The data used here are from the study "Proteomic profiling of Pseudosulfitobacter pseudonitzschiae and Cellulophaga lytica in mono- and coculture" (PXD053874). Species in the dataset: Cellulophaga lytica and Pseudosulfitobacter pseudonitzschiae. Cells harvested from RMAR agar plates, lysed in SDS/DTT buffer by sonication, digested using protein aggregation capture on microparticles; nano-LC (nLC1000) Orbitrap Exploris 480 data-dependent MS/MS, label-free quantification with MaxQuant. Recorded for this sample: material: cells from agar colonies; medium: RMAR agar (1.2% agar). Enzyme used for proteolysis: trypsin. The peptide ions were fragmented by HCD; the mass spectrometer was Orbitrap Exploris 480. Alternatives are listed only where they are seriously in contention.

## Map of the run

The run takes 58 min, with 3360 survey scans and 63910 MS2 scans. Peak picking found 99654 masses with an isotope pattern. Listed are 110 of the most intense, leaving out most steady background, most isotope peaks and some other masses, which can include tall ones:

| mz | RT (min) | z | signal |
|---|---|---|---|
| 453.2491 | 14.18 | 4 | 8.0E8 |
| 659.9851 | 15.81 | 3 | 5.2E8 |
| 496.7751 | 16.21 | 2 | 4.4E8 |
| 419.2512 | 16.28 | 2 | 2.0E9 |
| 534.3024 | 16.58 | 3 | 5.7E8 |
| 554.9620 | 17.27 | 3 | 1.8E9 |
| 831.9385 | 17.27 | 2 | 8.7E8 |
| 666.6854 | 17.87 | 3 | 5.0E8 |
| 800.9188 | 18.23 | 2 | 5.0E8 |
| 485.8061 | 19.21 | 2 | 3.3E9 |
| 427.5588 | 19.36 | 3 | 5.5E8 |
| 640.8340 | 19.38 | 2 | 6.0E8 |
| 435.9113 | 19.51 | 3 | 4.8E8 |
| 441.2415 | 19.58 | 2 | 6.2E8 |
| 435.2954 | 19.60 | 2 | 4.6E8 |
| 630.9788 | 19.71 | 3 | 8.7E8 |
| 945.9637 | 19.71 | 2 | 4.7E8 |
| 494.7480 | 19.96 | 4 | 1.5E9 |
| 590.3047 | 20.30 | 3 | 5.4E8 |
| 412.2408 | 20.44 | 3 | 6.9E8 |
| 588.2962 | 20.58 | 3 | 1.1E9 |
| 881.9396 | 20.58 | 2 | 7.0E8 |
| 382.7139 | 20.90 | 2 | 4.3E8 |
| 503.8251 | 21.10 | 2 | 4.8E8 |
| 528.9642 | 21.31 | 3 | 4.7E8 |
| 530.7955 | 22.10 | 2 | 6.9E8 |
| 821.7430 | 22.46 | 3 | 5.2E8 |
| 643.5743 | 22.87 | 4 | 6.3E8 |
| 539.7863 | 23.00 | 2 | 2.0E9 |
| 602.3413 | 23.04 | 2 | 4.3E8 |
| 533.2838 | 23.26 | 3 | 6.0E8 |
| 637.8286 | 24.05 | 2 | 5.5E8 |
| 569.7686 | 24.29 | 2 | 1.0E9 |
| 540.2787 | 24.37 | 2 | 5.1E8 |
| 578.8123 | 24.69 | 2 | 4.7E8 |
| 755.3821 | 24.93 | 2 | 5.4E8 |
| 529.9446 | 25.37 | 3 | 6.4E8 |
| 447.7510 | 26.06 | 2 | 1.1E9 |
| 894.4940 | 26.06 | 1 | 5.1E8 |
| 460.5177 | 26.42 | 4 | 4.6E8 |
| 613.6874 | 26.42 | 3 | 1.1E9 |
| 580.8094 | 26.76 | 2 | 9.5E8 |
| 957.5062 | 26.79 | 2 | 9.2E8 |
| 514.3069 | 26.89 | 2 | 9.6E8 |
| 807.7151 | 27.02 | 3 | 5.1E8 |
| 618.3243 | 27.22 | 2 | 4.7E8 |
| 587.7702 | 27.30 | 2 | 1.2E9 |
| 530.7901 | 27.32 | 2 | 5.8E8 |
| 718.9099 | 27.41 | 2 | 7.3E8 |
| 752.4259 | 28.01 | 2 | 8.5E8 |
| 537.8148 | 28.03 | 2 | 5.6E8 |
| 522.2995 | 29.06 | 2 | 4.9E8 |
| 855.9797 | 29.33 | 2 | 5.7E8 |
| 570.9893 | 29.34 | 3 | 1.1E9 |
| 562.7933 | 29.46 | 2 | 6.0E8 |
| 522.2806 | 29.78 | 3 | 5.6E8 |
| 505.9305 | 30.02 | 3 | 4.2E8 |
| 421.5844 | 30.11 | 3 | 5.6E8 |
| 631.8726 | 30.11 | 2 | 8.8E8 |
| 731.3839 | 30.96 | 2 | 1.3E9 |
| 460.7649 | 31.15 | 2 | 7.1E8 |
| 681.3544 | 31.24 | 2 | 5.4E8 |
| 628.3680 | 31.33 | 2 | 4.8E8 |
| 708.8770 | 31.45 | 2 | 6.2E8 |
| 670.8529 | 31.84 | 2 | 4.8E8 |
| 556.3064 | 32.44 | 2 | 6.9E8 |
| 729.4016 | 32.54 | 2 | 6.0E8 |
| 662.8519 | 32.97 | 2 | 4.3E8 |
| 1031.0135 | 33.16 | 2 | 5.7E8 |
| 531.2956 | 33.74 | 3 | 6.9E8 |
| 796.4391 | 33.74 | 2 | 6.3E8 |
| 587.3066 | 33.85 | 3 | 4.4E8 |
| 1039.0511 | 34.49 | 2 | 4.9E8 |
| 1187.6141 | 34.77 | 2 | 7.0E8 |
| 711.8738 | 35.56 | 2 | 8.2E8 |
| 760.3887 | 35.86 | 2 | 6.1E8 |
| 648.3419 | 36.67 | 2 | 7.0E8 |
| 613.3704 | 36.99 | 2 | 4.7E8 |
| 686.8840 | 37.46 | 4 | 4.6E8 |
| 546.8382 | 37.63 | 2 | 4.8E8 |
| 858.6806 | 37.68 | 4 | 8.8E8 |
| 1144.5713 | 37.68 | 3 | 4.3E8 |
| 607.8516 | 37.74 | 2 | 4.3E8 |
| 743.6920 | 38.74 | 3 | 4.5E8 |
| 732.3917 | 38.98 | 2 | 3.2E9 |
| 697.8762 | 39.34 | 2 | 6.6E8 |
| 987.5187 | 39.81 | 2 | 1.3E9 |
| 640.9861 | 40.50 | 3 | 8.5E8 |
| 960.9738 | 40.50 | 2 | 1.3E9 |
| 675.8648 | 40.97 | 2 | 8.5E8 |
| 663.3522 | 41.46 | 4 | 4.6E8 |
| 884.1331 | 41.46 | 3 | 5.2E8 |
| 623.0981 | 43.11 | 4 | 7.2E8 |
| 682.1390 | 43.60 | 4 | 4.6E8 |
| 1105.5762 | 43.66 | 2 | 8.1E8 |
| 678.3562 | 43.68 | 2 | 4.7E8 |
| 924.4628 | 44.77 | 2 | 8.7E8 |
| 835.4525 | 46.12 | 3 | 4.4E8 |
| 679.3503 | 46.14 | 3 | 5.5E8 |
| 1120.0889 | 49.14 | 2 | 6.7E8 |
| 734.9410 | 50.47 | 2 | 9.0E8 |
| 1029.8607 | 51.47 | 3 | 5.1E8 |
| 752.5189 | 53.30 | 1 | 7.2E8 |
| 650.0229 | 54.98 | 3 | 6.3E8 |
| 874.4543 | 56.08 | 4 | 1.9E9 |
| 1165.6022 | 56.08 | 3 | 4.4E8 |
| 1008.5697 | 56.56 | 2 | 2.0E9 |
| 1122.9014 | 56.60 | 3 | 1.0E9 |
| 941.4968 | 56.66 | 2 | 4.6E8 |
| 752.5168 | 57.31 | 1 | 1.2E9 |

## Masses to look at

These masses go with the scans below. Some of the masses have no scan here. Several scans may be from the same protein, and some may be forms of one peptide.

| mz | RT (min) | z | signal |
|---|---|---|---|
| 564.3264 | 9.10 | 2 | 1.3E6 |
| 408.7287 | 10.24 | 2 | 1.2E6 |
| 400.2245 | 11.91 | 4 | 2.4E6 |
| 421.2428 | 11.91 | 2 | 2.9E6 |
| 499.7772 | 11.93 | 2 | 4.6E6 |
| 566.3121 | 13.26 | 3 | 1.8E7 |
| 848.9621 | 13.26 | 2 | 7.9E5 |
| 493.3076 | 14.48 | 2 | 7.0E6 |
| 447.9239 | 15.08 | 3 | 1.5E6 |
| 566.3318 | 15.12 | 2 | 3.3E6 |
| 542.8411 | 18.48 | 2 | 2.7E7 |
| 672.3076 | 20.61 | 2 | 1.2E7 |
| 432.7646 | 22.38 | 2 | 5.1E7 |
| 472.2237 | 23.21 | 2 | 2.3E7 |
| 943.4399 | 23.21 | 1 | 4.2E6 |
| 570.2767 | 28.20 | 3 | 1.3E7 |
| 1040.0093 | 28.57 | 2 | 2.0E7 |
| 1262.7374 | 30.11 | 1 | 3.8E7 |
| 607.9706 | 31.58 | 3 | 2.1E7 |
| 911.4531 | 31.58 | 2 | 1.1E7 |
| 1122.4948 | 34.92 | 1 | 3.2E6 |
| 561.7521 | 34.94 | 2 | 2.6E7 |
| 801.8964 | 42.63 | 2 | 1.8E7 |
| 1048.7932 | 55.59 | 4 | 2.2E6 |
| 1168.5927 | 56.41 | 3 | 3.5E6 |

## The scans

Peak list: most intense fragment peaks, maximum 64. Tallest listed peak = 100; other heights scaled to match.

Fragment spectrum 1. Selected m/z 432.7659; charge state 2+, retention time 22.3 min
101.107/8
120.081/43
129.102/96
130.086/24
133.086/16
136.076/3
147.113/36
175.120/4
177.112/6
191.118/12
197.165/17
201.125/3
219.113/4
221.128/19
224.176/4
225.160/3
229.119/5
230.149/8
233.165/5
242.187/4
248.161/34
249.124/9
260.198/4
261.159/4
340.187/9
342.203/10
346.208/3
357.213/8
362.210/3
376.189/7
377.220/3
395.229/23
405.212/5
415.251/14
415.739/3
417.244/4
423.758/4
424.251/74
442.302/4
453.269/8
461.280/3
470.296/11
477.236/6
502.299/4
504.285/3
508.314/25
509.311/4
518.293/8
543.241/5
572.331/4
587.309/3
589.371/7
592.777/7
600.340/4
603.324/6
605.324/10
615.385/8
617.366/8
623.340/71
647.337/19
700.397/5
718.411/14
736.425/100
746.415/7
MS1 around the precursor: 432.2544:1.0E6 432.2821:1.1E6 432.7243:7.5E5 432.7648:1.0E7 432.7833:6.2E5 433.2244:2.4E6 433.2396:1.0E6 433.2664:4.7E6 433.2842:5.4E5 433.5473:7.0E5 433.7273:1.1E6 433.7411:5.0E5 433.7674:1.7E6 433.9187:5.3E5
Assignments:
ion	m/z
y_1	147.113
y_2	248.161
y_3	395.229
y_4	508.314
y_5	623.340
y_6	736.425
b_2	242.187
b_3	357.213
b_4	470.296
b_5	617.366
b_6	718.411
y_1-H2O	129.102
y_1-NH3	130.086
y_2-H2O	230.149
y_3-H2O	377.220
y_5-H2O	605.324
b_2-H2O	224.176
b_2-NH3	225.160
b_3-NH3	340.187
b_4-NH3	453.269
b_5-NH3	600.340
b_6-H2O	700.397
a_1	101.107
a_4	442.302
a_5	589.371
precursor-H2O^2	423.758
precursor-NH3^2	424.251
int. LD-CO	201.125
int. FT-CO	221.128
int. LD	229.119
int. IF-CO	233.165
int. FT	249.124
int. IF	261.159
int. LDI	342.203
int. IFT	362.210
int. DIF	376.189
int. DIFT	477.236
Imm-F	120.081
Top hit: KLDIFTK
P(correct): 99%
Protein: N5-carboxyaminoimidazole ribonucleotide synthase (purK, F0REF8)

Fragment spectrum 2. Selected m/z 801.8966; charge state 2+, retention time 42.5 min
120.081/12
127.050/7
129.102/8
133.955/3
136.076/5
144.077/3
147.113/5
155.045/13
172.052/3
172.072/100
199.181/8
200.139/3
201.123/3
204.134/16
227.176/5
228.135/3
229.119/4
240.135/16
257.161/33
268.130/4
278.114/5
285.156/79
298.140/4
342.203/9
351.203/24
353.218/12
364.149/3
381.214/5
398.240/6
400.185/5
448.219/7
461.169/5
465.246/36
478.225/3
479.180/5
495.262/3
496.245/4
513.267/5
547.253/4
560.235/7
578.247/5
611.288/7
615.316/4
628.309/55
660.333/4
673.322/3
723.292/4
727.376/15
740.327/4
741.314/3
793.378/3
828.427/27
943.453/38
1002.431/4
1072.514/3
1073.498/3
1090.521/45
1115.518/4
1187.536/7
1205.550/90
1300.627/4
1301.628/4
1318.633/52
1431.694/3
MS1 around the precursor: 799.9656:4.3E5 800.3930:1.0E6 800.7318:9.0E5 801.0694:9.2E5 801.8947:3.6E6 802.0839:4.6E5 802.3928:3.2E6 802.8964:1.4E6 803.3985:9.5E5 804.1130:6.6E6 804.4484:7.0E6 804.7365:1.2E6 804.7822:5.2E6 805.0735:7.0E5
Assignments:
ion	m/z
y_1	147.113
y_2	204.134
y_3	351.203
y_4	465.246
y_5	628.309
y_6	727.376
y_7	828.427
y_8	943.453
y_9	1090.521
y_10	1205.550
y_11	1318.633
b_2	172.072
b_3	285.156
b_4	398.240
b_5	513.267
b_6	660.333
y_1-H2O	129.102
y_4-NH3	448.219
y_5-NH3	611.288
y_9-H2O	1072.514
y_9-NH3	1073.498
y_10-H2O	1187.536
y_11-H2O	1300.627
b_2-NH3	155.045
b_3-NH3	268.130
b_4-NH3	381.214
b_5-NH3	496.245
a_2	144.077
a_3	257.161
precursor-NH3^2	793.378
int. IL-CO	199.181
int. NI-CO	200.139
int. TV	201.123
int. IL	227.176
int. NI	228.135
int. LD	229.119
int. YN	278.114
int. ILD	342.203
int. FDT	364.149
int. DFDT	479.180
Imm-F	120.081
Imm-Y	136.076
y_11-H2O iso1	1301.628
Top hit: GNILDFDTVYNFGK
P(correct): 99%
Protein: N5-carboxyaminoimidazole ribonucleotide synthase (purK, F0REF8)

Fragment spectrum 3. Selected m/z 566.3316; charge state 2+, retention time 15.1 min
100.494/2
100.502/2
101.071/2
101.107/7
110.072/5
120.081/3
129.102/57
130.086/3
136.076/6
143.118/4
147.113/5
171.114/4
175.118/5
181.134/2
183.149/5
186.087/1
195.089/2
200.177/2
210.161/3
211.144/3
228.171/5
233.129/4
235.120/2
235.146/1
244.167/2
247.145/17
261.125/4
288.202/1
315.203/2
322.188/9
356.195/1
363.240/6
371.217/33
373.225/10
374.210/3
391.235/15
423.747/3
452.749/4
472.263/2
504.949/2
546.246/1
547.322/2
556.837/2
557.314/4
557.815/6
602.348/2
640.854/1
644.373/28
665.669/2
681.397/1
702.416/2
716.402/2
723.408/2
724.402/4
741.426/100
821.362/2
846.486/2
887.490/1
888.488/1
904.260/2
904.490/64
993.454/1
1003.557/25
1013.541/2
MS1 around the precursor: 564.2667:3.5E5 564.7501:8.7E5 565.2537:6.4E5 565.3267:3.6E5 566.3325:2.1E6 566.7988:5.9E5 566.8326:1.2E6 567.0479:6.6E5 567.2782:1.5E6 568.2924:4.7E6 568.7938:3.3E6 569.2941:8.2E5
Assignments:
ion	m/z
y_1	175.118
y_2	288.202
y_5	547.322
y_6	644.373
y_7	741.426
y_7^2	371.217
y_8	904.490
y_8^2	452.749
y_9	1003.557
b_2	228.171
b_3	391.235
y_7-NH3	724.402
b_2-H2O	210.161
b_2-NH3	211.144
b_3-H2O	373.225
b_3-NH3	374.210
a_1	101.107
a_2	200.177
a_3	363.240
precursor-NH3^2	557.815
int. YP-CO	233.129
int. YP	261.125
Imm-Y	136.076
Top hit: KVYPPTSALR
P(correct): 99%
Protein: N5-carboxyaminoimidazole ribonucleotide synthase (purK, F0REF8)

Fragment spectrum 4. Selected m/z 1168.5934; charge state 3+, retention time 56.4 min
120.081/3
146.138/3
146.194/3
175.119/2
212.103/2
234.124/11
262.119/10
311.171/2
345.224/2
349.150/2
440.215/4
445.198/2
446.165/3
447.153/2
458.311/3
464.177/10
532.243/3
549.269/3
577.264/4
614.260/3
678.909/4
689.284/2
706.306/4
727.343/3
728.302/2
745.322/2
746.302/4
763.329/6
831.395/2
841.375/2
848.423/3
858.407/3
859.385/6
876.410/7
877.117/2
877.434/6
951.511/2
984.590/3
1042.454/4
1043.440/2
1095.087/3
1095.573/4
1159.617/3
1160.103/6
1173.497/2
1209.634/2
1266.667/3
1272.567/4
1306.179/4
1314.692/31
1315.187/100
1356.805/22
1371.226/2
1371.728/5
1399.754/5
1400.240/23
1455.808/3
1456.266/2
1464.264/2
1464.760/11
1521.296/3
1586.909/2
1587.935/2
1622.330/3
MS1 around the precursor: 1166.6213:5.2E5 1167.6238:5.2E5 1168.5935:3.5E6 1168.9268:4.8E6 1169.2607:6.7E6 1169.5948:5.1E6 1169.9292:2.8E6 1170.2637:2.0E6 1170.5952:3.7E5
Assignments:
ion	m/z
y_1	175.119
y_3	345.224
y_4	458.311
y_9	984.590
y_12	1356.805
y_12^2	678.909
y_14	1586.909
y_17^2	951.511
y_19^2	1095.087
y_20^2	1159.617
y_23^2	1314.692
y_24^2	1371.226
y_25^2	1399.754
y_26^2	1464.264
b_2	262.119
b_3	349.150
b_4	464.177
b_5	577.264
b_6	706.306
b_7	763.329
b_8	876.410
y_23-NH3^2	1306.179
b_4-H2O	446.165
b_4-NH3	447.153
b_6-NH3	689.284
b_7-H2O	745.322
b_7-NH3	746.302
b_8-H2O	858.407
b_8-NH3	859.385
a_2	234.124
a_5	549.269
a_8	848.423
int. PN	212.103
int. PNV	311.171
int. PNVE	440.215
int. SDLE	445.198
int. PNVEC[+71.0371]	614.260
int. PNVEC[+71.0371]I	727.343
Imm-F	120.081
y_24^2 iso1	1371.728
Top hit: NFSDLEGLPNVEC[+71.0371]IAEDMVPFKNELAVIVAR
P(correct): 90%
Protein: N5-carboxyaminoimidazole ribonucleotide synthase (purK, F0REF8)

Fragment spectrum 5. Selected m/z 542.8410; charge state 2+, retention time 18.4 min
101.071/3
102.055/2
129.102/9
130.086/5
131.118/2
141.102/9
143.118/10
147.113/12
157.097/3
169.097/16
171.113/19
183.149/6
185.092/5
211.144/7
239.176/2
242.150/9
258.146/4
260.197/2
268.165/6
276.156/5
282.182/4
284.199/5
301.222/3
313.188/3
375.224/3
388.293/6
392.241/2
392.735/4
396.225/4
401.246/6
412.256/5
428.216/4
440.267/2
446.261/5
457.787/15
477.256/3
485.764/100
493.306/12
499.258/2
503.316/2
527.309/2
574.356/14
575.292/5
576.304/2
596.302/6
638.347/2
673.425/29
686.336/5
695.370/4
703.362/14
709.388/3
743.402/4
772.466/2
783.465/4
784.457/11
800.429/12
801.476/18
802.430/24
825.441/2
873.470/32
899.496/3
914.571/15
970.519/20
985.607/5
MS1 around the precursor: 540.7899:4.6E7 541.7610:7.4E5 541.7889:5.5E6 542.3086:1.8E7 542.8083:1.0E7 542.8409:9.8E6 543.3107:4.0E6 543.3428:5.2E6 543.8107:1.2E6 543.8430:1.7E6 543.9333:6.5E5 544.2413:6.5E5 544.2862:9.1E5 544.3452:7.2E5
Assignments:
ion	m/z
y_1	147.113
y_2	260.197
y_3	388.293
y_4	503.316
y_5	574.356
y_6	673.425
y_7	801.476
y_7^2	401.246
y_8	914.571
y_8^2	457.787
y_9	985.607
y_9^2	493.306
b_2	171.113
b_3	284.199
b_4	412.256
y_1-H2O	129.102
y_1-NH3	130.086
y_7-H2O	783.465
y_7-NH3	784.457
y_7-H2O^2	392.241
y_7-NH3^2	392.735
a_2	143.118
int. ALQ	313.188
Imm-Q	101.071
Top hit: VALQVADKIK
P(correct): 99%
Protein: N5-carboxyaminoimidazole ribonucleotide synthase (purK, F0REF8)
Probably mixed in: IPAVQEAVEK, charge 2, m/z 542.31; its peaks: b_2 211.144, y_2 276.156, b_3 282.182, y_3 375.224, y_4 446.261, b_6 638.347, y_6 703.362, b_7 709.388, y_7 802.430, y_8 873.470, y_9 970.519

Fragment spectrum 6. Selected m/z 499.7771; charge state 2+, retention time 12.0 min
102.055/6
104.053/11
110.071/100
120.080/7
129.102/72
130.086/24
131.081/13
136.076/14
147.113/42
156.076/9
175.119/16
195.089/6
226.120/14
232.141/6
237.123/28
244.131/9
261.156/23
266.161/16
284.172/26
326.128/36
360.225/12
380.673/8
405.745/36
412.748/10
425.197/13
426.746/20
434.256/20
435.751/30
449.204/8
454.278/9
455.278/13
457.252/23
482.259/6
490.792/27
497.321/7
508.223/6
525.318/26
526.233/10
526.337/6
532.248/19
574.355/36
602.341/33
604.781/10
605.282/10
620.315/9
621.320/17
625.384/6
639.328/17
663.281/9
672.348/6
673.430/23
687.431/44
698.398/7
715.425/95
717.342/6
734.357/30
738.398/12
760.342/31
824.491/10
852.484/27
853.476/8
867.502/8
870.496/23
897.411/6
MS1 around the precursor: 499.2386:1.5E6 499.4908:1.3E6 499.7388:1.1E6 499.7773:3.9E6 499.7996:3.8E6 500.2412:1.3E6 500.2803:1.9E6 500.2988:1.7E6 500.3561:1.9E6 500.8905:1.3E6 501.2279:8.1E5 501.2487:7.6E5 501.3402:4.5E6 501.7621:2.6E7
Assignments:
ion	m/z
y_1	147.113
y_2	261.156
y_3	360.225
y_5	574.355
y_6	673.430
y_7^2	405.745
y_8	867.502
y_8^2	434.256
b_3	326.128
b_4	425.197
b_6	639.328
b_7	738.398
y_1-H2O	129.102
y_1-NH3	130.086
y_2-NH3	244.131
b_6-H2O	621.320
Imm-M	104.053
Imm-H	110.071
Top hit: MGHVTIVNK
P(correct): 99%
Protein: N5-carboxyaminoimidazole ribonucleotide synthase (purK, F0REF8)

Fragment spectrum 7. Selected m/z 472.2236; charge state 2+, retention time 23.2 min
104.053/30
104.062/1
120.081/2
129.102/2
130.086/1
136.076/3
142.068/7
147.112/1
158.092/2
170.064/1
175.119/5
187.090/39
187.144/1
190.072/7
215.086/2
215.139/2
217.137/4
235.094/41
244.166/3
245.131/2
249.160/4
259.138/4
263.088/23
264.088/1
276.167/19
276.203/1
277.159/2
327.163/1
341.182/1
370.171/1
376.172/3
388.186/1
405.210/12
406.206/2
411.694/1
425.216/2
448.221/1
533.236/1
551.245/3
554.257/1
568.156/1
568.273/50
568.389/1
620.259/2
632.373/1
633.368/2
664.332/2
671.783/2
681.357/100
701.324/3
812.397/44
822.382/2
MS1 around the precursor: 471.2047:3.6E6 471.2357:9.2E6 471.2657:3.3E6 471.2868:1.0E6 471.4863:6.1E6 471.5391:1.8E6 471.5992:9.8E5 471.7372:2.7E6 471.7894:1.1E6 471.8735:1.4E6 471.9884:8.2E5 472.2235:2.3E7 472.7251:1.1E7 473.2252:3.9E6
Assignments:
ion	m/z
y_1	175.119
y_2	276.167
y_3	405.210
y_4	568.273
y_5	681.357
y_5^2	341.182
y_6	812.397
b_2	263.088
b_3	376.172
y_1-NH3	158.092
y_2-NH3	259.138
y_3-NH3	388.186
y_4-NH3	551.245
y_5-NH3	664.332
a_2	235.094
int. ML-CO	217.137
int. ML	245.131
Imm-M	104.053
Imm-Y	136.076
Top hit: MMLYETR
P(correct): 99%
Protein: N5-carboxyaminoimidazole ribonucleotide synthase (purK, F0REF8)

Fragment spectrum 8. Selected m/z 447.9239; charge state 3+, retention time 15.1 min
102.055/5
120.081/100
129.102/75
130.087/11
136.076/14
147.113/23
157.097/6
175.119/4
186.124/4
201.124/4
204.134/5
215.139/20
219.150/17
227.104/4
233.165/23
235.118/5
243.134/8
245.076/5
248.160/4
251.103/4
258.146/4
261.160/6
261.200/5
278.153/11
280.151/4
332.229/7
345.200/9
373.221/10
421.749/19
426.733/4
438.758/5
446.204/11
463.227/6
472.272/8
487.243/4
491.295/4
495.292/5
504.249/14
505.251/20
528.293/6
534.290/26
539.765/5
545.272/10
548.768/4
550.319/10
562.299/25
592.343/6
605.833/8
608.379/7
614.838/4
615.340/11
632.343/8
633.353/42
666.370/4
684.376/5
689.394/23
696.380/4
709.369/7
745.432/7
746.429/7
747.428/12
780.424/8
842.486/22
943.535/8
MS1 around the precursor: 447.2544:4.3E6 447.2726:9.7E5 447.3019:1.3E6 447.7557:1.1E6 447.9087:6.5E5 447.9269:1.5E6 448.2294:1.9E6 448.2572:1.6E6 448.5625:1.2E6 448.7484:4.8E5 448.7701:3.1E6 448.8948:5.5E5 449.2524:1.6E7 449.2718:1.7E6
Assignments:
ion	m/z
y_1	147.113
y_3	332.229
y_4	495.292
y_5	608.379
y_6	745.432
y_6^2	373.221
y_7	842.486
y_7^2	421.749
y_8	943.535
y_8^2	472.272
y_10^2	550.319
y_11^2	614.838
b_2	243.134
y_1-H2O	129.102
y_1-NH3	130.087
y_11-H2O^2	605.833
a_2	215.139
int. GVT	258.146
int. PHIYGK	696.380
Imm-E	102.055
Imm-Y	136.076
Top hit: LEGVTPHIYGKK
P(correct): 99%
Protein: N5-carboxyaminoimidazole ribonucleotide synthase (purK, F0REF8)
Probably mixed in: KGYNVFVSDKGK, charge 3, m/z 447.91; its peaks: b_2 186.124, y_2 204.134, b_4 463.227, y_5 534.290, b_5 562.299, y_6 633.353, b_6 709.369, y_7 780.424

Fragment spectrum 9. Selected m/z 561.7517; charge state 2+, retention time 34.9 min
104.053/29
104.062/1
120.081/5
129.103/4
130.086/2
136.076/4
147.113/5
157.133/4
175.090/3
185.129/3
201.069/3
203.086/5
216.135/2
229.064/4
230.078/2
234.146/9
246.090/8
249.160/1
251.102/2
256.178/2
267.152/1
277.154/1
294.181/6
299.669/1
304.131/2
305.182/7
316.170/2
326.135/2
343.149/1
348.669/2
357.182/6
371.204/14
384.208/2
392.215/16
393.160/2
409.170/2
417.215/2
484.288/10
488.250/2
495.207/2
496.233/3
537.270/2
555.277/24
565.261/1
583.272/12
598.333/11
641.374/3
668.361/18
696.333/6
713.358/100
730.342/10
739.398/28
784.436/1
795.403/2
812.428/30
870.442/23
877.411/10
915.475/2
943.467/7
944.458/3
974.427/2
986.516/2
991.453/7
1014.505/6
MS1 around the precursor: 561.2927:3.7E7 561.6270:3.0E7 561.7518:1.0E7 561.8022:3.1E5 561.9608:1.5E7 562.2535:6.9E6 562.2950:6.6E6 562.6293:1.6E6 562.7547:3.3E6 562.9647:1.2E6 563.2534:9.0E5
Assignments:
ion	m/z
y_1	147.113
y_2	294.181
y_5	583.272
y_6	730.342
y_7	877.411
y_8	991.453
b_2	246.090
b_3	393.160
y_1-H2O	129.103
y_1-NH3	130.086
y_2-NH3	277.154
y_5-H2O	565.261
y_8-NH3	974.427
b_2-NH3	229.064
Imm-M	104.053
Imm-F	120.081
Top hit: MNFFSSDFK
P(correct): 99%
Protein: N5-carboxyaminoimidazole ribonucleotide synthase (purK, F0REF8)
Probably mixed in: RVDLNDVMAIYSASK, charge 3, m/z 561.29; its peaks: y_2 234.146, b_2 256.178, y_3 305.182, b_3 371.204, y_4 392.215, b_4 484.288, y_5 555.277, b_5 598.333, y_6 668.361, b_6 713.358, y_7 739.398, b_7 812.428, y_8 870.442, b_8 943.467, b_9 1014.505

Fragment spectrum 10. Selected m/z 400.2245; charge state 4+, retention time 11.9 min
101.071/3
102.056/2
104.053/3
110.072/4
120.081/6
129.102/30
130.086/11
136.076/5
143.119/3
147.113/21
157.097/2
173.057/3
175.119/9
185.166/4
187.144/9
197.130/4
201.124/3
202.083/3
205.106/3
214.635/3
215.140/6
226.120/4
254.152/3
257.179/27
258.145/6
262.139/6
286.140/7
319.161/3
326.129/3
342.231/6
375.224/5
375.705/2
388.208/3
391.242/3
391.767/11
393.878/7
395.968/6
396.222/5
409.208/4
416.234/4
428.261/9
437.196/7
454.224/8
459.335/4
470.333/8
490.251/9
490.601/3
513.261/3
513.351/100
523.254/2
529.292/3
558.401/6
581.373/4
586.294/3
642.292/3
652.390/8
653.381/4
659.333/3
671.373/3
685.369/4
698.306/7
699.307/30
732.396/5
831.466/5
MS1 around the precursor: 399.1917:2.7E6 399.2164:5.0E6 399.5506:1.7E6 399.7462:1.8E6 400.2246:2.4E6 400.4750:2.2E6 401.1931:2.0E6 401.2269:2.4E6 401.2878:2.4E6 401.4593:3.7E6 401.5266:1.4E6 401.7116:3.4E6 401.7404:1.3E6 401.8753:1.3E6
Assignments:
ion	m/z
y_1	147.113
y_2	262.139
y_3	375.224
y_4	490.251
y_6	732.396
y_7	831.466
y_7^2	416.234
y_13^3	490.601
b_4	454.224
y_1-H2O	129.102
y_1-NH3	130.086
b_4-NH3	437.196
b_6-NH3^2	319.161
b_7-NH3^2	375.705
precursor-NH3^4	395.968
int. MGH	326.129
Imm-M	104.053
Imm-H	110.072
precursor-NH3^4 iso1	396.222
Top hit: KMGHVTIVNKDIDK
P(correct): 99%
Protein: N5-carboxyaminoimidazole ribonucleotide synthase (purK, F0REF8)

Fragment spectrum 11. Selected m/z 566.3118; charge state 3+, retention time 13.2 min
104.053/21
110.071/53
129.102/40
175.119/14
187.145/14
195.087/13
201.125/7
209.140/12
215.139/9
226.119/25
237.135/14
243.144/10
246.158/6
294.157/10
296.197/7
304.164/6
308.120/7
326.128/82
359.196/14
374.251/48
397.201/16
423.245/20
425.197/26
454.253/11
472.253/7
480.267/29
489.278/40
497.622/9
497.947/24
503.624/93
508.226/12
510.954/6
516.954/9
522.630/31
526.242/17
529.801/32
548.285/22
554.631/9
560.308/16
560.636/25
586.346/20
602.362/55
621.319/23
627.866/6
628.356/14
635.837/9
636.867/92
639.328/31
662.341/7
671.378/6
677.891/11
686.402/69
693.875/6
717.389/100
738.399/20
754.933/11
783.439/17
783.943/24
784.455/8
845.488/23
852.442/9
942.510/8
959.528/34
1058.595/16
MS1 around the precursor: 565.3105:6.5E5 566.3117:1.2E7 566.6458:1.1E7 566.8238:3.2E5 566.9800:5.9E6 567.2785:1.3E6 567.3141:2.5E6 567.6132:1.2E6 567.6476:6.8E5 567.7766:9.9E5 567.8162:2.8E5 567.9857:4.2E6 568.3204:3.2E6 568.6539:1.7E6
Compared with scan 6, the neutral mass is about 698.37 Da heavier. Recurring here: scan 6's b_3, b_4, b_6 and b_7. Shifted by that mass, divided by the ion's charge: that scan's y_1 to 845.488 (y_7 here), y_2 to 959.528 (y_8 here), y_3 to 1058.595 (y_9 here), y_7^2 to 754.933 (y_13^2 here), y_8^2 to 783.439 (y_14^2 here).
Assignments:
ion	m/z
y_1	175.119
y_2	246.158
y_3	374.251
y_4	489.278
y_5	602.362
y_6	717.389
y_6^2	359.196
y_7	845.488
y_7^2	423.245
y_8	959.528
y_8^2	480.267
y_9	1058.595
y_9^2	529.801
y_10^2	586.346
y_11^2	636.867
y_12^2	686.402
y_13^2	754.933
y_13^3	503.624
y_14^2	783.439
y_14^3	522.630
b_3	326.128
b_4	425.197
b_5	526.242
b_6	639.328
b_7	738.399
b_8	852.442
b_10^2	548.285
b_12^2	662.341
y_4-NH3	472.253
y_11-H2O^2	627.866
y_11-NH3^2	628.356
y_12-NH3^2	677.891
b_3-H2O	308.120
b_6-H2O	621.319
a_4	397.201
precursor-H2O^3	560.308
precursor-NH3^3	560.636
int. TI-CO	187.145
int. GH	195.087
int. VT	201.125
int. HV-CO	209.140
int. TI	215.139
int. HV	237.135
int. NK	243.144
int. GHV	294.157
Imm-M	104.053
Imm-H	110.071
y_14^2 iso1	783.943
Top hit: MGHVTIVNKDIDKAR
P(correct): 99%
Protein: N5-carboxyaminoimidazole ribonucleotide synthase (purK, F0REF8)

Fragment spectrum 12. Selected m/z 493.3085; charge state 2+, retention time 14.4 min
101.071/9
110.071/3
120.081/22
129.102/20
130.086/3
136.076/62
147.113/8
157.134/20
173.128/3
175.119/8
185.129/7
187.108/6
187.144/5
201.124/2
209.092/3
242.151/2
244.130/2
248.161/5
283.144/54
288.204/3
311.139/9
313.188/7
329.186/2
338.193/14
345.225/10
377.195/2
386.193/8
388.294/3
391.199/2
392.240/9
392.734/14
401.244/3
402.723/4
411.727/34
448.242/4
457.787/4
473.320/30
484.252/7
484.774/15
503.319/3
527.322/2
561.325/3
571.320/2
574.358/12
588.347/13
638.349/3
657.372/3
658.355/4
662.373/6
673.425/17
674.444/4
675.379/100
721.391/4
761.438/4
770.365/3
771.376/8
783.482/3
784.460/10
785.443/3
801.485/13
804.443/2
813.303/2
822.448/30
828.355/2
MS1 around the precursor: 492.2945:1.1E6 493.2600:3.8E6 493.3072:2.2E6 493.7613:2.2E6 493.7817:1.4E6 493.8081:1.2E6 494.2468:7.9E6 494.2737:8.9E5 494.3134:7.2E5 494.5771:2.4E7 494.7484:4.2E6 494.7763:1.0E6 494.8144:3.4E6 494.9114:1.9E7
Compared with scan 5, the neutral mass is about 99.07 Da lighter. Shared peaks include that scan's y_1, y_3, y_4, y_5, y_6, y_7, y_7^2 and y_8^2. Shifted by that mass: that scan's b_3 to 185.129 (b_2 here), b_4 to 313.188 (b_3 here).
Assignments:
ion	m/z
y_1	147.113
y_3	388.294
y_4	503.319
y_5	574.358
y_6	673.425
y_7	801.485
y_7^2	401.244
y_8^2	457.787
b_2	185.129
b_3	313.188
y_1-H2O	129.102
y_1-NH3	130.086
y_7-NH3	784.460
y_7-H2O^2	392.240
y_7-NH3^2	392.734
a_2	157.134
Imm-Q	101.071
Top hit: ALQVADKIK
P(correct): 99%
Protein: N5-carboxyaminoimidazole ribonucleotide synthase (purK, F0REF8)

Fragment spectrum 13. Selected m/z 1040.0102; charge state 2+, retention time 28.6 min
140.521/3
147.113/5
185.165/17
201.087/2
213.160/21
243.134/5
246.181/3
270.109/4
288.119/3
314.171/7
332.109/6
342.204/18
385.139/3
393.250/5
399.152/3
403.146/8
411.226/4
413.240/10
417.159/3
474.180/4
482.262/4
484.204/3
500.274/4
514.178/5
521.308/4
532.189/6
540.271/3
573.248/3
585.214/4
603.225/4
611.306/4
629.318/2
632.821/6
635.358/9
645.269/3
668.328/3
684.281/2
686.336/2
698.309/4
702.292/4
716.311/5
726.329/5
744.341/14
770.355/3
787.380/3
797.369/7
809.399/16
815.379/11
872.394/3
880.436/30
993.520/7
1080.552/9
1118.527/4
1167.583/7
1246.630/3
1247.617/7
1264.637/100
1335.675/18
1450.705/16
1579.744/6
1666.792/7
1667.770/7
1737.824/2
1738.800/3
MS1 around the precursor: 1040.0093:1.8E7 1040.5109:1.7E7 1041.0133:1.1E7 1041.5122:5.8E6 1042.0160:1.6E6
Assignments:
ion	m/z
y_1	147.113
y_2	246.181
y_3	393.250
y_4	521.308
y_5	635.358
y_6	809.399
y_7	880.436
y_8	993.520
y_9	1080.552
y_10	1167.583
y_11	1264.637
y_11^2	632.821
y_12	1335.675
y_13	1450.705
y_14	1579.744
y_16	1737.824
b_2	213.160
b_3	342.204
b_4	413.240
b_5	500.274
b_6	629.318
b_7	744.341
b_8	815.379
y_11-H2O	1246.630
y_11-NH3	1247.617
b_5-H2O	482.262
b_6-H2O	611.306
b_7-H2O	726.329
b_8-H2O	797.369
a_2	185.165
a_8	787.380
int. EA	201.087
int. LE	243.134
int. EAS-H2O	270.109
int. EAS	288.119
int. LEA	314.171
int. SED	332.109
int. ASED	403.146
int. EASE	417.159
Top hit: VLEASEDAPSSIAC[+71.0371]NQFVK
P(correct): 90%
Protein: N5-carboxyaminoimidazole ribonucleotide synthase (purK, F0REF8)

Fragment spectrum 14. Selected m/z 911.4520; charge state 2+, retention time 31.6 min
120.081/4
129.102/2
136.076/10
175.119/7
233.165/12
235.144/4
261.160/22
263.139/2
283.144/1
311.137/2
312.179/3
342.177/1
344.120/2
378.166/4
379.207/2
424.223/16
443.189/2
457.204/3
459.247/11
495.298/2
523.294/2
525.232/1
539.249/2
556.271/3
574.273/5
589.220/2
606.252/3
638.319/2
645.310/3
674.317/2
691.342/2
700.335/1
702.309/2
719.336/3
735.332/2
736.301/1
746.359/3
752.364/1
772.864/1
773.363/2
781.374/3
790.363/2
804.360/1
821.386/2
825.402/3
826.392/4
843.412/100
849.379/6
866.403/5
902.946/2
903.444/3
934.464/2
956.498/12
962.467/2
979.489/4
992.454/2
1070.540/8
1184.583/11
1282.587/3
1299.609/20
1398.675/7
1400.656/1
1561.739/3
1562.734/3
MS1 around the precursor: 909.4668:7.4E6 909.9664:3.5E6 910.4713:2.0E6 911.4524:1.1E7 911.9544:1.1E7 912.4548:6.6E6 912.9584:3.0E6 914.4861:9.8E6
Assignments:
ion	m/z
y_1	175.119
y_2	312.179
y_3	459.247
y_4	574.273
y_5	645.310
y_6	746.359
y_7	843.412
y_8	956.498
y_9	1070.540
y_10	1184.583
y_11	1299.609
y_12	1398.675
y_13	1561.739
y_13^2	781.374
b_2	261.160
b_3	424.223
b_4	523.294
b_5	638.319
b_6	752.364
b_7	866.403
b_8	979.489
y_7-H2O	825.402
y_7-NH3	826.392
y_11-NH3	1282.587
y_13-NH3^2	772.864
b_6-NH3	735.332
b_7-NH3	849.379
b_8-NH3	962.467
a_2	233.165
a_4	495.298
int. YV-CO	235.144
int. YV	263.139
int. FY-CO	283.144
int. FY	311.137
int. NNI	342.177
int. DNN	344.120
int. YVD	378.166
int. VDNN	443.189
int. DNNI	457.204
int. FYVD	525.232
Imm-F	120.081
Imm-Y	136.076
y_13-NH3^2 iso1	773.363
y_13 iso1	1562.734
Top hit: LFYVDNNIPTADFHR
P(correct): 99%
Protein: N5-carboxyaminoimidazole ribonucleotide synthase (purK, F0REF8)

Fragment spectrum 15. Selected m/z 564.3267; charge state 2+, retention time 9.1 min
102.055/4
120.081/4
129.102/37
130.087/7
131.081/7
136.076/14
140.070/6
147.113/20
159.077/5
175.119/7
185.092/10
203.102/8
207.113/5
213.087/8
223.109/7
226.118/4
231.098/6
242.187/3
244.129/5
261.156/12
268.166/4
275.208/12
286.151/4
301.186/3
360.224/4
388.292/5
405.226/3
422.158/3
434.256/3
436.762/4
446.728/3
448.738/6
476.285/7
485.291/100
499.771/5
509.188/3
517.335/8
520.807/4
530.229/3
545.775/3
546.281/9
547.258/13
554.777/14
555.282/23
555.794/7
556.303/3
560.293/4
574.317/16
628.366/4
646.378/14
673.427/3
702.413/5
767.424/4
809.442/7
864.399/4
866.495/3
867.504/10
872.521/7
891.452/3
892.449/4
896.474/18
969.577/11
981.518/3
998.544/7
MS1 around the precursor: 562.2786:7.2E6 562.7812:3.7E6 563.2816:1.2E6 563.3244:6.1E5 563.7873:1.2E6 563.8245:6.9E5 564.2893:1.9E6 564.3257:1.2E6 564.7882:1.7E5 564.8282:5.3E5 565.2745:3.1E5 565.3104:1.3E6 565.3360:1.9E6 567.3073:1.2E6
Assignments:
ion	m/z
y_1	147.113
y_2	261.156
y_3	360.224
y_6	673.427
y_8	867.504
y_8^2	434.256
y_9	998.544
y_9^2	499.771
b_7	767.424
b_8	866.495
y_1-H2O	129.102
y_1-NH3	130.087
y_2-NH3	244.129
y_9-NH3	981.518
Top hit: KMGHVTIVNK isolated at M+1
P(correct): 99%
Protein: N5-carboxyaminoimidazole ribonucleotide synthase (purK, F0REF8)

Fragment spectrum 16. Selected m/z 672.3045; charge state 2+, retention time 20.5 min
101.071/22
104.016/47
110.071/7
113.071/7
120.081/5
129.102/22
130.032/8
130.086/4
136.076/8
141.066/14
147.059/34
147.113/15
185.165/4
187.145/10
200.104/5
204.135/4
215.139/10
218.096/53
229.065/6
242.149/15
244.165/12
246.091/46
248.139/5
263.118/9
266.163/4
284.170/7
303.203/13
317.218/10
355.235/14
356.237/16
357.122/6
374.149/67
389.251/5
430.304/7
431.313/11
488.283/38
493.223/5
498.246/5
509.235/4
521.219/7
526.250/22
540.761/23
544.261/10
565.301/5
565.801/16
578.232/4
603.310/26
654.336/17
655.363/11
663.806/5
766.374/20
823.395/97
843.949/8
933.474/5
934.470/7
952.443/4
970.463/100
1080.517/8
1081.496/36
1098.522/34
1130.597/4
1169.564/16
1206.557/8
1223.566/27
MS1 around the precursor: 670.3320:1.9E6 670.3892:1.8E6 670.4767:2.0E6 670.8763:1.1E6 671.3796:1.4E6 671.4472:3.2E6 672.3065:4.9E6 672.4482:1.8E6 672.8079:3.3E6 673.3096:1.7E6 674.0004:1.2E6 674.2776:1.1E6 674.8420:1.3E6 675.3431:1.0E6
Assignments:
ion	m/z
y_1	147.113
y_3	303.203
y_5	488.283
y_6	603.310
y_7	766.374
y_8	823.395
y_9	970.463
y_10	1098.522
y_11	1169.564
b_2	246.091
b_3	374.149
b_4	521.219
y_1-H2O	129.102
y_1-NH3	130.086
y_10-H2O	1080.517
y_10-NH3	1081.496
y_10-H2O^2	540.761
b_3-NH3	357.122
a_1	147.059
a_2	218.096
a_4	493.223
int. AQ	200.104
Imm-Q	101.071
Imm-F	120.081
Imm-Y	136.076
Top hit: C[+71.0371]AQFGYDGQGVK
P(correct): 90%
Protein: N5-carboxyaminoimidazole ribonucleotide synthase (purK, F0REF8)

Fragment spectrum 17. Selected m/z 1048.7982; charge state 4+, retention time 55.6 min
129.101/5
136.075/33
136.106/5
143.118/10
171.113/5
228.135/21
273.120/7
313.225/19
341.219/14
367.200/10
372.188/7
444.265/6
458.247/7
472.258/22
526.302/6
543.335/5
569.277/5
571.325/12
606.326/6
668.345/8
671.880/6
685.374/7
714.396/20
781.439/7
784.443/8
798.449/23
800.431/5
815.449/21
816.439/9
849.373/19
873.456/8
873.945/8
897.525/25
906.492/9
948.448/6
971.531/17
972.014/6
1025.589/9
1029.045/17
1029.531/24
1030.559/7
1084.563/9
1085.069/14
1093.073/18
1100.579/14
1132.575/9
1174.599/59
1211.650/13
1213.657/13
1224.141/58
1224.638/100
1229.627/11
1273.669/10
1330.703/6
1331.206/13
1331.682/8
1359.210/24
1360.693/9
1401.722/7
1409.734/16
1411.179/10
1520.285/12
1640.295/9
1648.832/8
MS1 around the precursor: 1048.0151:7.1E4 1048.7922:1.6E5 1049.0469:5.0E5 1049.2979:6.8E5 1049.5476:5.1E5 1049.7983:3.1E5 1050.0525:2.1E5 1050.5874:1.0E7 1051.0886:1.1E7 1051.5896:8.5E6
Assignments:
ion	m/z
y_3	367.200
y_6	714.396
y_7	815.449
y_9	971.531
y_10	1100.579
y_11	1213.657
y_16^2	906.492
y_17^2	972.014
y_18^2	1029.045
y_19^2	1093.073
y_20^2	1174.599
y_21^2	1224.141
y_21^3	816.439
y_22^2	1273.669
y_23^2	1330.703
y_24^2	1359.210
y_25^2	1409.734
b_2	171.113
b_3	228.135
b_4	341.219
b_5	472.258
b_6	571.325
b_7	685.374
b_8	798.449
b_9	897.525
b_11	1025.589
b_13	1211.650
y_1-H2O	129.101
y_19-NH3^2	1084.563
b_7-NH3	668.345
b_8-NH3	781.439
a_2	143.118
a_4	313.225
a_5	444.265
a_6	543.335
int. TGN	273.120
int. TGNV	372.188
int. IMVN	458.247
Imm-Y	136.075
y_19-NH3^2 iso1	1085.069
y_21^2 iso1	1224.638
y_23^2 iso1	1331.206
Top hit: VAGIMVNLVGAEGYTGNVVYQNMEDILKLEGVTPHIYGK
P(correct): 99%
Protein: N5-carboxyaminoimidazole ribonucleotide synthase (purK, F0REF8)

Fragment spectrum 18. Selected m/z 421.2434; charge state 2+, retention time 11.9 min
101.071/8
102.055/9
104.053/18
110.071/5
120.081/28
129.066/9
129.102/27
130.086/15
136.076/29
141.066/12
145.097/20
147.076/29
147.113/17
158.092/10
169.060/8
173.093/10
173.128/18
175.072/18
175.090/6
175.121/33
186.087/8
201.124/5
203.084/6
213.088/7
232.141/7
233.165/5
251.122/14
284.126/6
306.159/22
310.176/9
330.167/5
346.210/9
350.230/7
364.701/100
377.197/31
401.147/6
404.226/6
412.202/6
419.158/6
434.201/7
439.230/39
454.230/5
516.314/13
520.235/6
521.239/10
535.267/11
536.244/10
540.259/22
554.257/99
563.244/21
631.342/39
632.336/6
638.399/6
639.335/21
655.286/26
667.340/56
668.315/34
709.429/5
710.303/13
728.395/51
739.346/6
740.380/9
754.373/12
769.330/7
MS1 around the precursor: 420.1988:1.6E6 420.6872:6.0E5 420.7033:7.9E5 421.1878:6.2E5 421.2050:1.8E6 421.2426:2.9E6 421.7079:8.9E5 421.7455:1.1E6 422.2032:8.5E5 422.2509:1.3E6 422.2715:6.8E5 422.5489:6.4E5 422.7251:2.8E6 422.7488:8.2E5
Assignments:
ion	m/z
y_1	147.113
y_3	346.210
y_5	516.314
y_6	631.342
y_7	728.395
y_7^2	364.701
y_1-H2O	129.102
y_1-NH3	130.086
int. PDA	284.126
int. PDAVA	454.230
Imm-Q	101.071
Top hit: IPDAVAQK
P(correct): 99%
Protein: N5-carboxyaminoimidazole ribonucleotide synthase (purK, F0REF8)
Probably mixed in: ANDYAMR, charge 2, m/z 420.69; its peaks: y_1 175.121, b_2 186.087, y_2 306.159, y_3 377.197, y_4 540.259, y_5 655.286, y_6 769.330

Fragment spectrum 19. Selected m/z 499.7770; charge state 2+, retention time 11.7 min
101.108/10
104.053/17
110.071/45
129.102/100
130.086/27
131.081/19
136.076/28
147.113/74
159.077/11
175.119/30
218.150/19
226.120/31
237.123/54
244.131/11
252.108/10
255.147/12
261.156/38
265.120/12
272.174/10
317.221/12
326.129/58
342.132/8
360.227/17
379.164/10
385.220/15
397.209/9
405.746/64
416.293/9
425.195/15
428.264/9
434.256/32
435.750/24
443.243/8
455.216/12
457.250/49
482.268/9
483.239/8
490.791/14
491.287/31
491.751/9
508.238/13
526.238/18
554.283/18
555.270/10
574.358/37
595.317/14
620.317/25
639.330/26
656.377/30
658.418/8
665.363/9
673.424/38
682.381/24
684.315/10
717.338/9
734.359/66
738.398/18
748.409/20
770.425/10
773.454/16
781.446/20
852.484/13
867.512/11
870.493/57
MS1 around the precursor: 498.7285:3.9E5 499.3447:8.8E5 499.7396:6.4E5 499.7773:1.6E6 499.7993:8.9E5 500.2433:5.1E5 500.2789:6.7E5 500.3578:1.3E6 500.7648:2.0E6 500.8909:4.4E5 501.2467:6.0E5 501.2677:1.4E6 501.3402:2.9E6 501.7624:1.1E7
Same precursor as scan 6 and at about the same time. The peaks in common include scan 6's y_1, y_2, y_3, y_5, y_6, y_7^2, y_8 and y_8^2.
Assignments:
ion	m/z
y_1	147.113
y_2	261.156
y_3	360.227
y_5	574.358
y_6	673.424
y_7^2	405.746
y_8	867.512
y_8^2	434.256
b_3	326.129
b_4	425.195
b_5	526.238
b_6	639.330
b_7	738.398
y_1-H2O	129.102
y_1-NH3	130.086
y_2-NH3	244.131
b_5-H2O	508.238
Imm-K	101.108
Imm-M	104.053
Imm-H	110.071
Top hit: MGHVTIVNK
P(correct): 99%
Protein: N5-carboxyaminoimidazole ribonucleotide synthase (purK, F0REF8)
Probably mixed in: KPDEIVVAK, charge 2, m/z 499.80; its peaks: y_2 218.150, y_3 317.221, y_6 658.418, b_6 682.381, b_7 781.446, b_8 852.484, y_8 870.493

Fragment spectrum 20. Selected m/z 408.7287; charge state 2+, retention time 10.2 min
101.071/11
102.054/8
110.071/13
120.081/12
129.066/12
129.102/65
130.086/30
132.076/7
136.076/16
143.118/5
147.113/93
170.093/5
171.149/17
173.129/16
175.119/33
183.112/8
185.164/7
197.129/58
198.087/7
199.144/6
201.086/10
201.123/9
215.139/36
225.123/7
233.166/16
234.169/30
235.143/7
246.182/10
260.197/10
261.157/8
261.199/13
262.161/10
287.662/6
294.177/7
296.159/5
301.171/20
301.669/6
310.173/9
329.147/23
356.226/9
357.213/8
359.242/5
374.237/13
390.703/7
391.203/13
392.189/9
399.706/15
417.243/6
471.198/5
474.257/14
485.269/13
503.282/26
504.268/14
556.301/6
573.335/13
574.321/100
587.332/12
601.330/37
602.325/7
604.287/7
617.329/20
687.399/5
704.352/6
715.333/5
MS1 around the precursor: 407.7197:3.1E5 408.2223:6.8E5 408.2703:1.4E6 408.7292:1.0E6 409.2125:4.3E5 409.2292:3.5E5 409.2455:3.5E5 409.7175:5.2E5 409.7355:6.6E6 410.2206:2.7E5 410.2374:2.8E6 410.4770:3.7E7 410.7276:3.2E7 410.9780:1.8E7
Assignments:
ion	m/z
y_1	147.113
y_2	246.182
y_3	374.237
y_4	503.282
y_5	574.321
y_5^2	287.662
y_6	687.399
y_1-H2O	129.102
y_1-NH3	130.086
y_3-H2O	356.226
y_3-NH3	357.213
y_4-H2O	485.269
y_5-H2O	556.301
b_2-H2O	225.123
b_3-H2O	296.159
a_1	102.054
a_2	215.139
int. AEQ	329.147
Imm-Q	101.071
Top hit: EIAEQVK
P(correct): 98%
Protein: N5-carboxyaminoimidazole ribonucleotide synthase (purK, F0REF8)

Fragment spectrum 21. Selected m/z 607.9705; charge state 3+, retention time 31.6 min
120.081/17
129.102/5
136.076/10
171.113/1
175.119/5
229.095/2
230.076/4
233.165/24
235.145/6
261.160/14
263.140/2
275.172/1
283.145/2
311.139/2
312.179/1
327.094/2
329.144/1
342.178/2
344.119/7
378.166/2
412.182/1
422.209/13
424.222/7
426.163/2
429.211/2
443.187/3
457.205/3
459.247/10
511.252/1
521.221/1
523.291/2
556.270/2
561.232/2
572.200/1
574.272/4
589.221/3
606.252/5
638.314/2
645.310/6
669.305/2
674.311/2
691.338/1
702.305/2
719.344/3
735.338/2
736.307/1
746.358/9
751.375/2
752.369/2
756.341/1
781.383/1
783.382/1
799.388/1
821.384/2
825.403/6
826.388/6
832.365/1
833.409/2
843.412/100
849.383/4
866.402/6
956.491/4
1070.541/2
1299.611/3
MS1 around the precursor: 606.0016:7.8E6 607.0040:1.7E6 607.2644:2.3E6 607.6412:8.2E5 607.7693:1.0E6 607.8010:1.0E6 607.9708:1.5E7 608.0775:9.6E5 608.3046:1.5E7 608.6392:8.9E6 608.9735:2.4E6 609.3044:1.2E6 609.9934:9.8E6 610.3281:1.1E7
Same neutral mass as scan 14, in a different charge state and at about the same time. Recurring here: that scan's y_4, y_5, y_6, y_7, y_8, y_9, y_11 and y_13^2.
Assignments:
ion	m/z
y_1	175.119
y_2	312.179
y_3	459.247
y_4	574.272
y_5	645.310
y_6	746.358
y_7	843.412
y_7^2	422.209
y_8	956.491
y_9	1070.541
y_11	1299.611
y_13^2	781.383
b_2	261.160
b_3	424.222
b_4	523.291
b_5	638.314
b_6	752.369
b_7	866.402
y_4-H2O	556.270
y_7-H2O	825.403
y_7-NH3	826.388
y_12-NH3^2	691.338
b_6-NH3	735.338
b_7-NH3	849.383
a_2	233.165
int. NN	229.095
int. DN	230.076
int. YV-CO	235.145
int. YV	263.140
int. FY-CO	283.145
int. FY	311.139
int. VDN	329.144
int. NNI	342.178
int. DNN	344.119
int. YVD	378.166
int. VDNN	443.187
int. DNNI	457.205
Imm-F	120.081
Imm-Y	136.076
Top hit: LFYVDNNIPTADFHR
P(correct): 99%
Protein: N5-carboxyaminoimidazole ribonucleotide synthase (purK, F0REF8)

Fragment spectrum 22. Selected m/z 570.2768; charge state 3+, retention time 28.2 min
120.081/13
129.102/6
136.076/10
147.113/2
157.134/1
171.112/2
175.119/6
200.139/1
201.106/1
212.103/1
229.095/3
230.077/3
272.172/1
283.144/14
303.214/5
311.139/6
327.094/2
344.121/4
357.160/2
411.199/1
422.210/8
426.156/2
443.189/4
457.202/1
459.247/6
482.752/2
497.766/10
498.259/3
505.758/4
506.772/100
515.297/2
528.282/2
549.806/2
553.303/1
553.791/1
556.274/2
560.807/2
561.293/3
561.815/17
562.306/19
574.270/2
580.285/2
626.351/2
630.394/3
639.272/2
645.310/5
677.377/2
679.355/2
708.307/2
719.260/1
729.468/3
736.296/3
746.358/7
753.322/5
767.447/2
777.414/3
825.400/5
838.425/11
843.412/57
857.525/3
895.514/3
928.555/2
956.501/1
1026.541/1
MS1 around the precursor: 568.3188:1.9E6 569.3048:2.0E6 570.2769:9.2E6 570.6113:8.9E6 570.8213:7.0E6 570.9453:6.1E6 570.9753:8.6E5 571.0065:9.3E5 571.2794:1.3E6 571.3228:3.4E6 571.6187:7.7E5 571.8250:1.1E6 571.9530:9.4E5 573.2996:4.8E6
Relative to scan 14, the neutral mass is about 113.08 Da lighter. Recurring here: that scan's y_1, y_3, y_4, y_5, y_6, y_7 and y_8. Shifted by that mass: scan 14's b_3 to 311.139 (b_2 here), b_6 to 639.272 (b_5 here), b_7 to 753.322 (b_6 here).
Assignments:
ion	m/z
y_1	175.119
y_3	459.247
y_4	574.270
y_5	645.310
y_6	746.358
y_7	843.412
y_7^2	422.210
y_8	956.501
b_2	311.139
b_5	639.272
b_6	753.322
y_7-H2O	825.400
b_6-NH3	736.296
a_2	283.144
int. DNN	344.121
int. VDNN	443.189
int. DNNI	457.202
Imm-F	120.081
Imm-Y	136.076
Top hit: FYVDNNIPTADFHR
P(correct): 99%
Protein: N5-carboxyaminoimidazole ribonucleotide synthase (purK, F0REF8)

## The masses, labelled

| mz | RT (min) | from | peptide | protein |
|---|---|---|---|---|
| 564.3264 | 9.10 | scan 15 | KMGHVTIVNK isolated at M+1 | purK |
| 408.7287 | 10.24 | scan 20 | EIAEQVK | purK |
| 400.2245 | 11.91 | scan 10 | KMGHVTIVNKDIDK | purK |
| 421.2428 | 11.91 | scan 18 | IPDAVAQK | purK |
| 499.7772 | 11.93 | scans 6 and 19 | MGHVTIVNK | purK |
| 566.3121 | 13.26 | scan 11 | MGHVTIVNKDIDKAR | purK |
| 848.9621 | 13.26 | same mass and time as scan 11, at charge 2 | MGHVTIVNKDIDKAR | purK |
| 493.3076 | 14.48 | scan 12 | ALQVADKIK | purK |
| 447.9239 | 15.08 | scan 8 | LEGVTPHIYGKK | purK |
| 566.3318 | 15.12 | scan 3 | KVYPPTSALR | purK |
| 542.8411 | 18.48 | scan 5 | VALQVADKIK | purK |
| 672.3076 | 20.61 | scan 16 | C[+71.0371]AQFGYDGQGVK | purK |
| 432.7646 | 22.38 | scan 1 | KLDIFTK | purK |
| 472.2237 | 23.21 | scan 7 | MMLYETR | purK |
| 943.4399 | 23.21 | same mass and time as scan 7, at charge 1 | MMLYETR | purK |
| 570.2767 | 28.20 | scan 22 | FYVDNNIPTADFHR | purK |
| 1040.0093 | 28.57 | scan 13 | VLEASEDAPSSIAC[+71.0371]NQFVK | purK |
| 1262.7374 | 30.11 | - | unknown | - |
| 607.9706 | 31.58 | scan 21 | LFYVDNNIPTADFHR | purK |
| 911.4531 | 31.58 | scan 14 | LFYVDNNIPTADFHR | purK |
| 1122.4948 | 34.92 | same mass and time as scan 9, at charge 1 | MNFFSSDFK | purK |
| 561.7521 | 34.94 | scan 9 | MNFFSSDFK | purK |
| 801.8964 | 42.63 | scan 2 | GNILDFDTVYNFGK | purK |
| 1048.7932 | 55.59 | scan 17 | VAGIMVNLVGAEGYTGNVVYQNMEDILKLEGVTPHIYGK | purK |
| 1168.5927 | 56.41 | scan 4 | NFSDLEGLPNVEC[+71.0371]IAEDMVPFKNELAVIVAR | purK |

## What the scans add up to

- Scans 1, 2, 3, 4, 5, 6, 7, 8, 9, 10, 11, 12, 13, 14, 15, 16, 17, 18, 19, 20, 21 and 22: 20 peptides of N5-carboxyaminoimidazole ribonucleotide synthase (purK, F0REF8). These scans cover residues 1-9, 21-67, 93-102, 112-126, 150-161, 165-195, 227-234, 238-247, 308-347 and 354-376 of its 384 residues.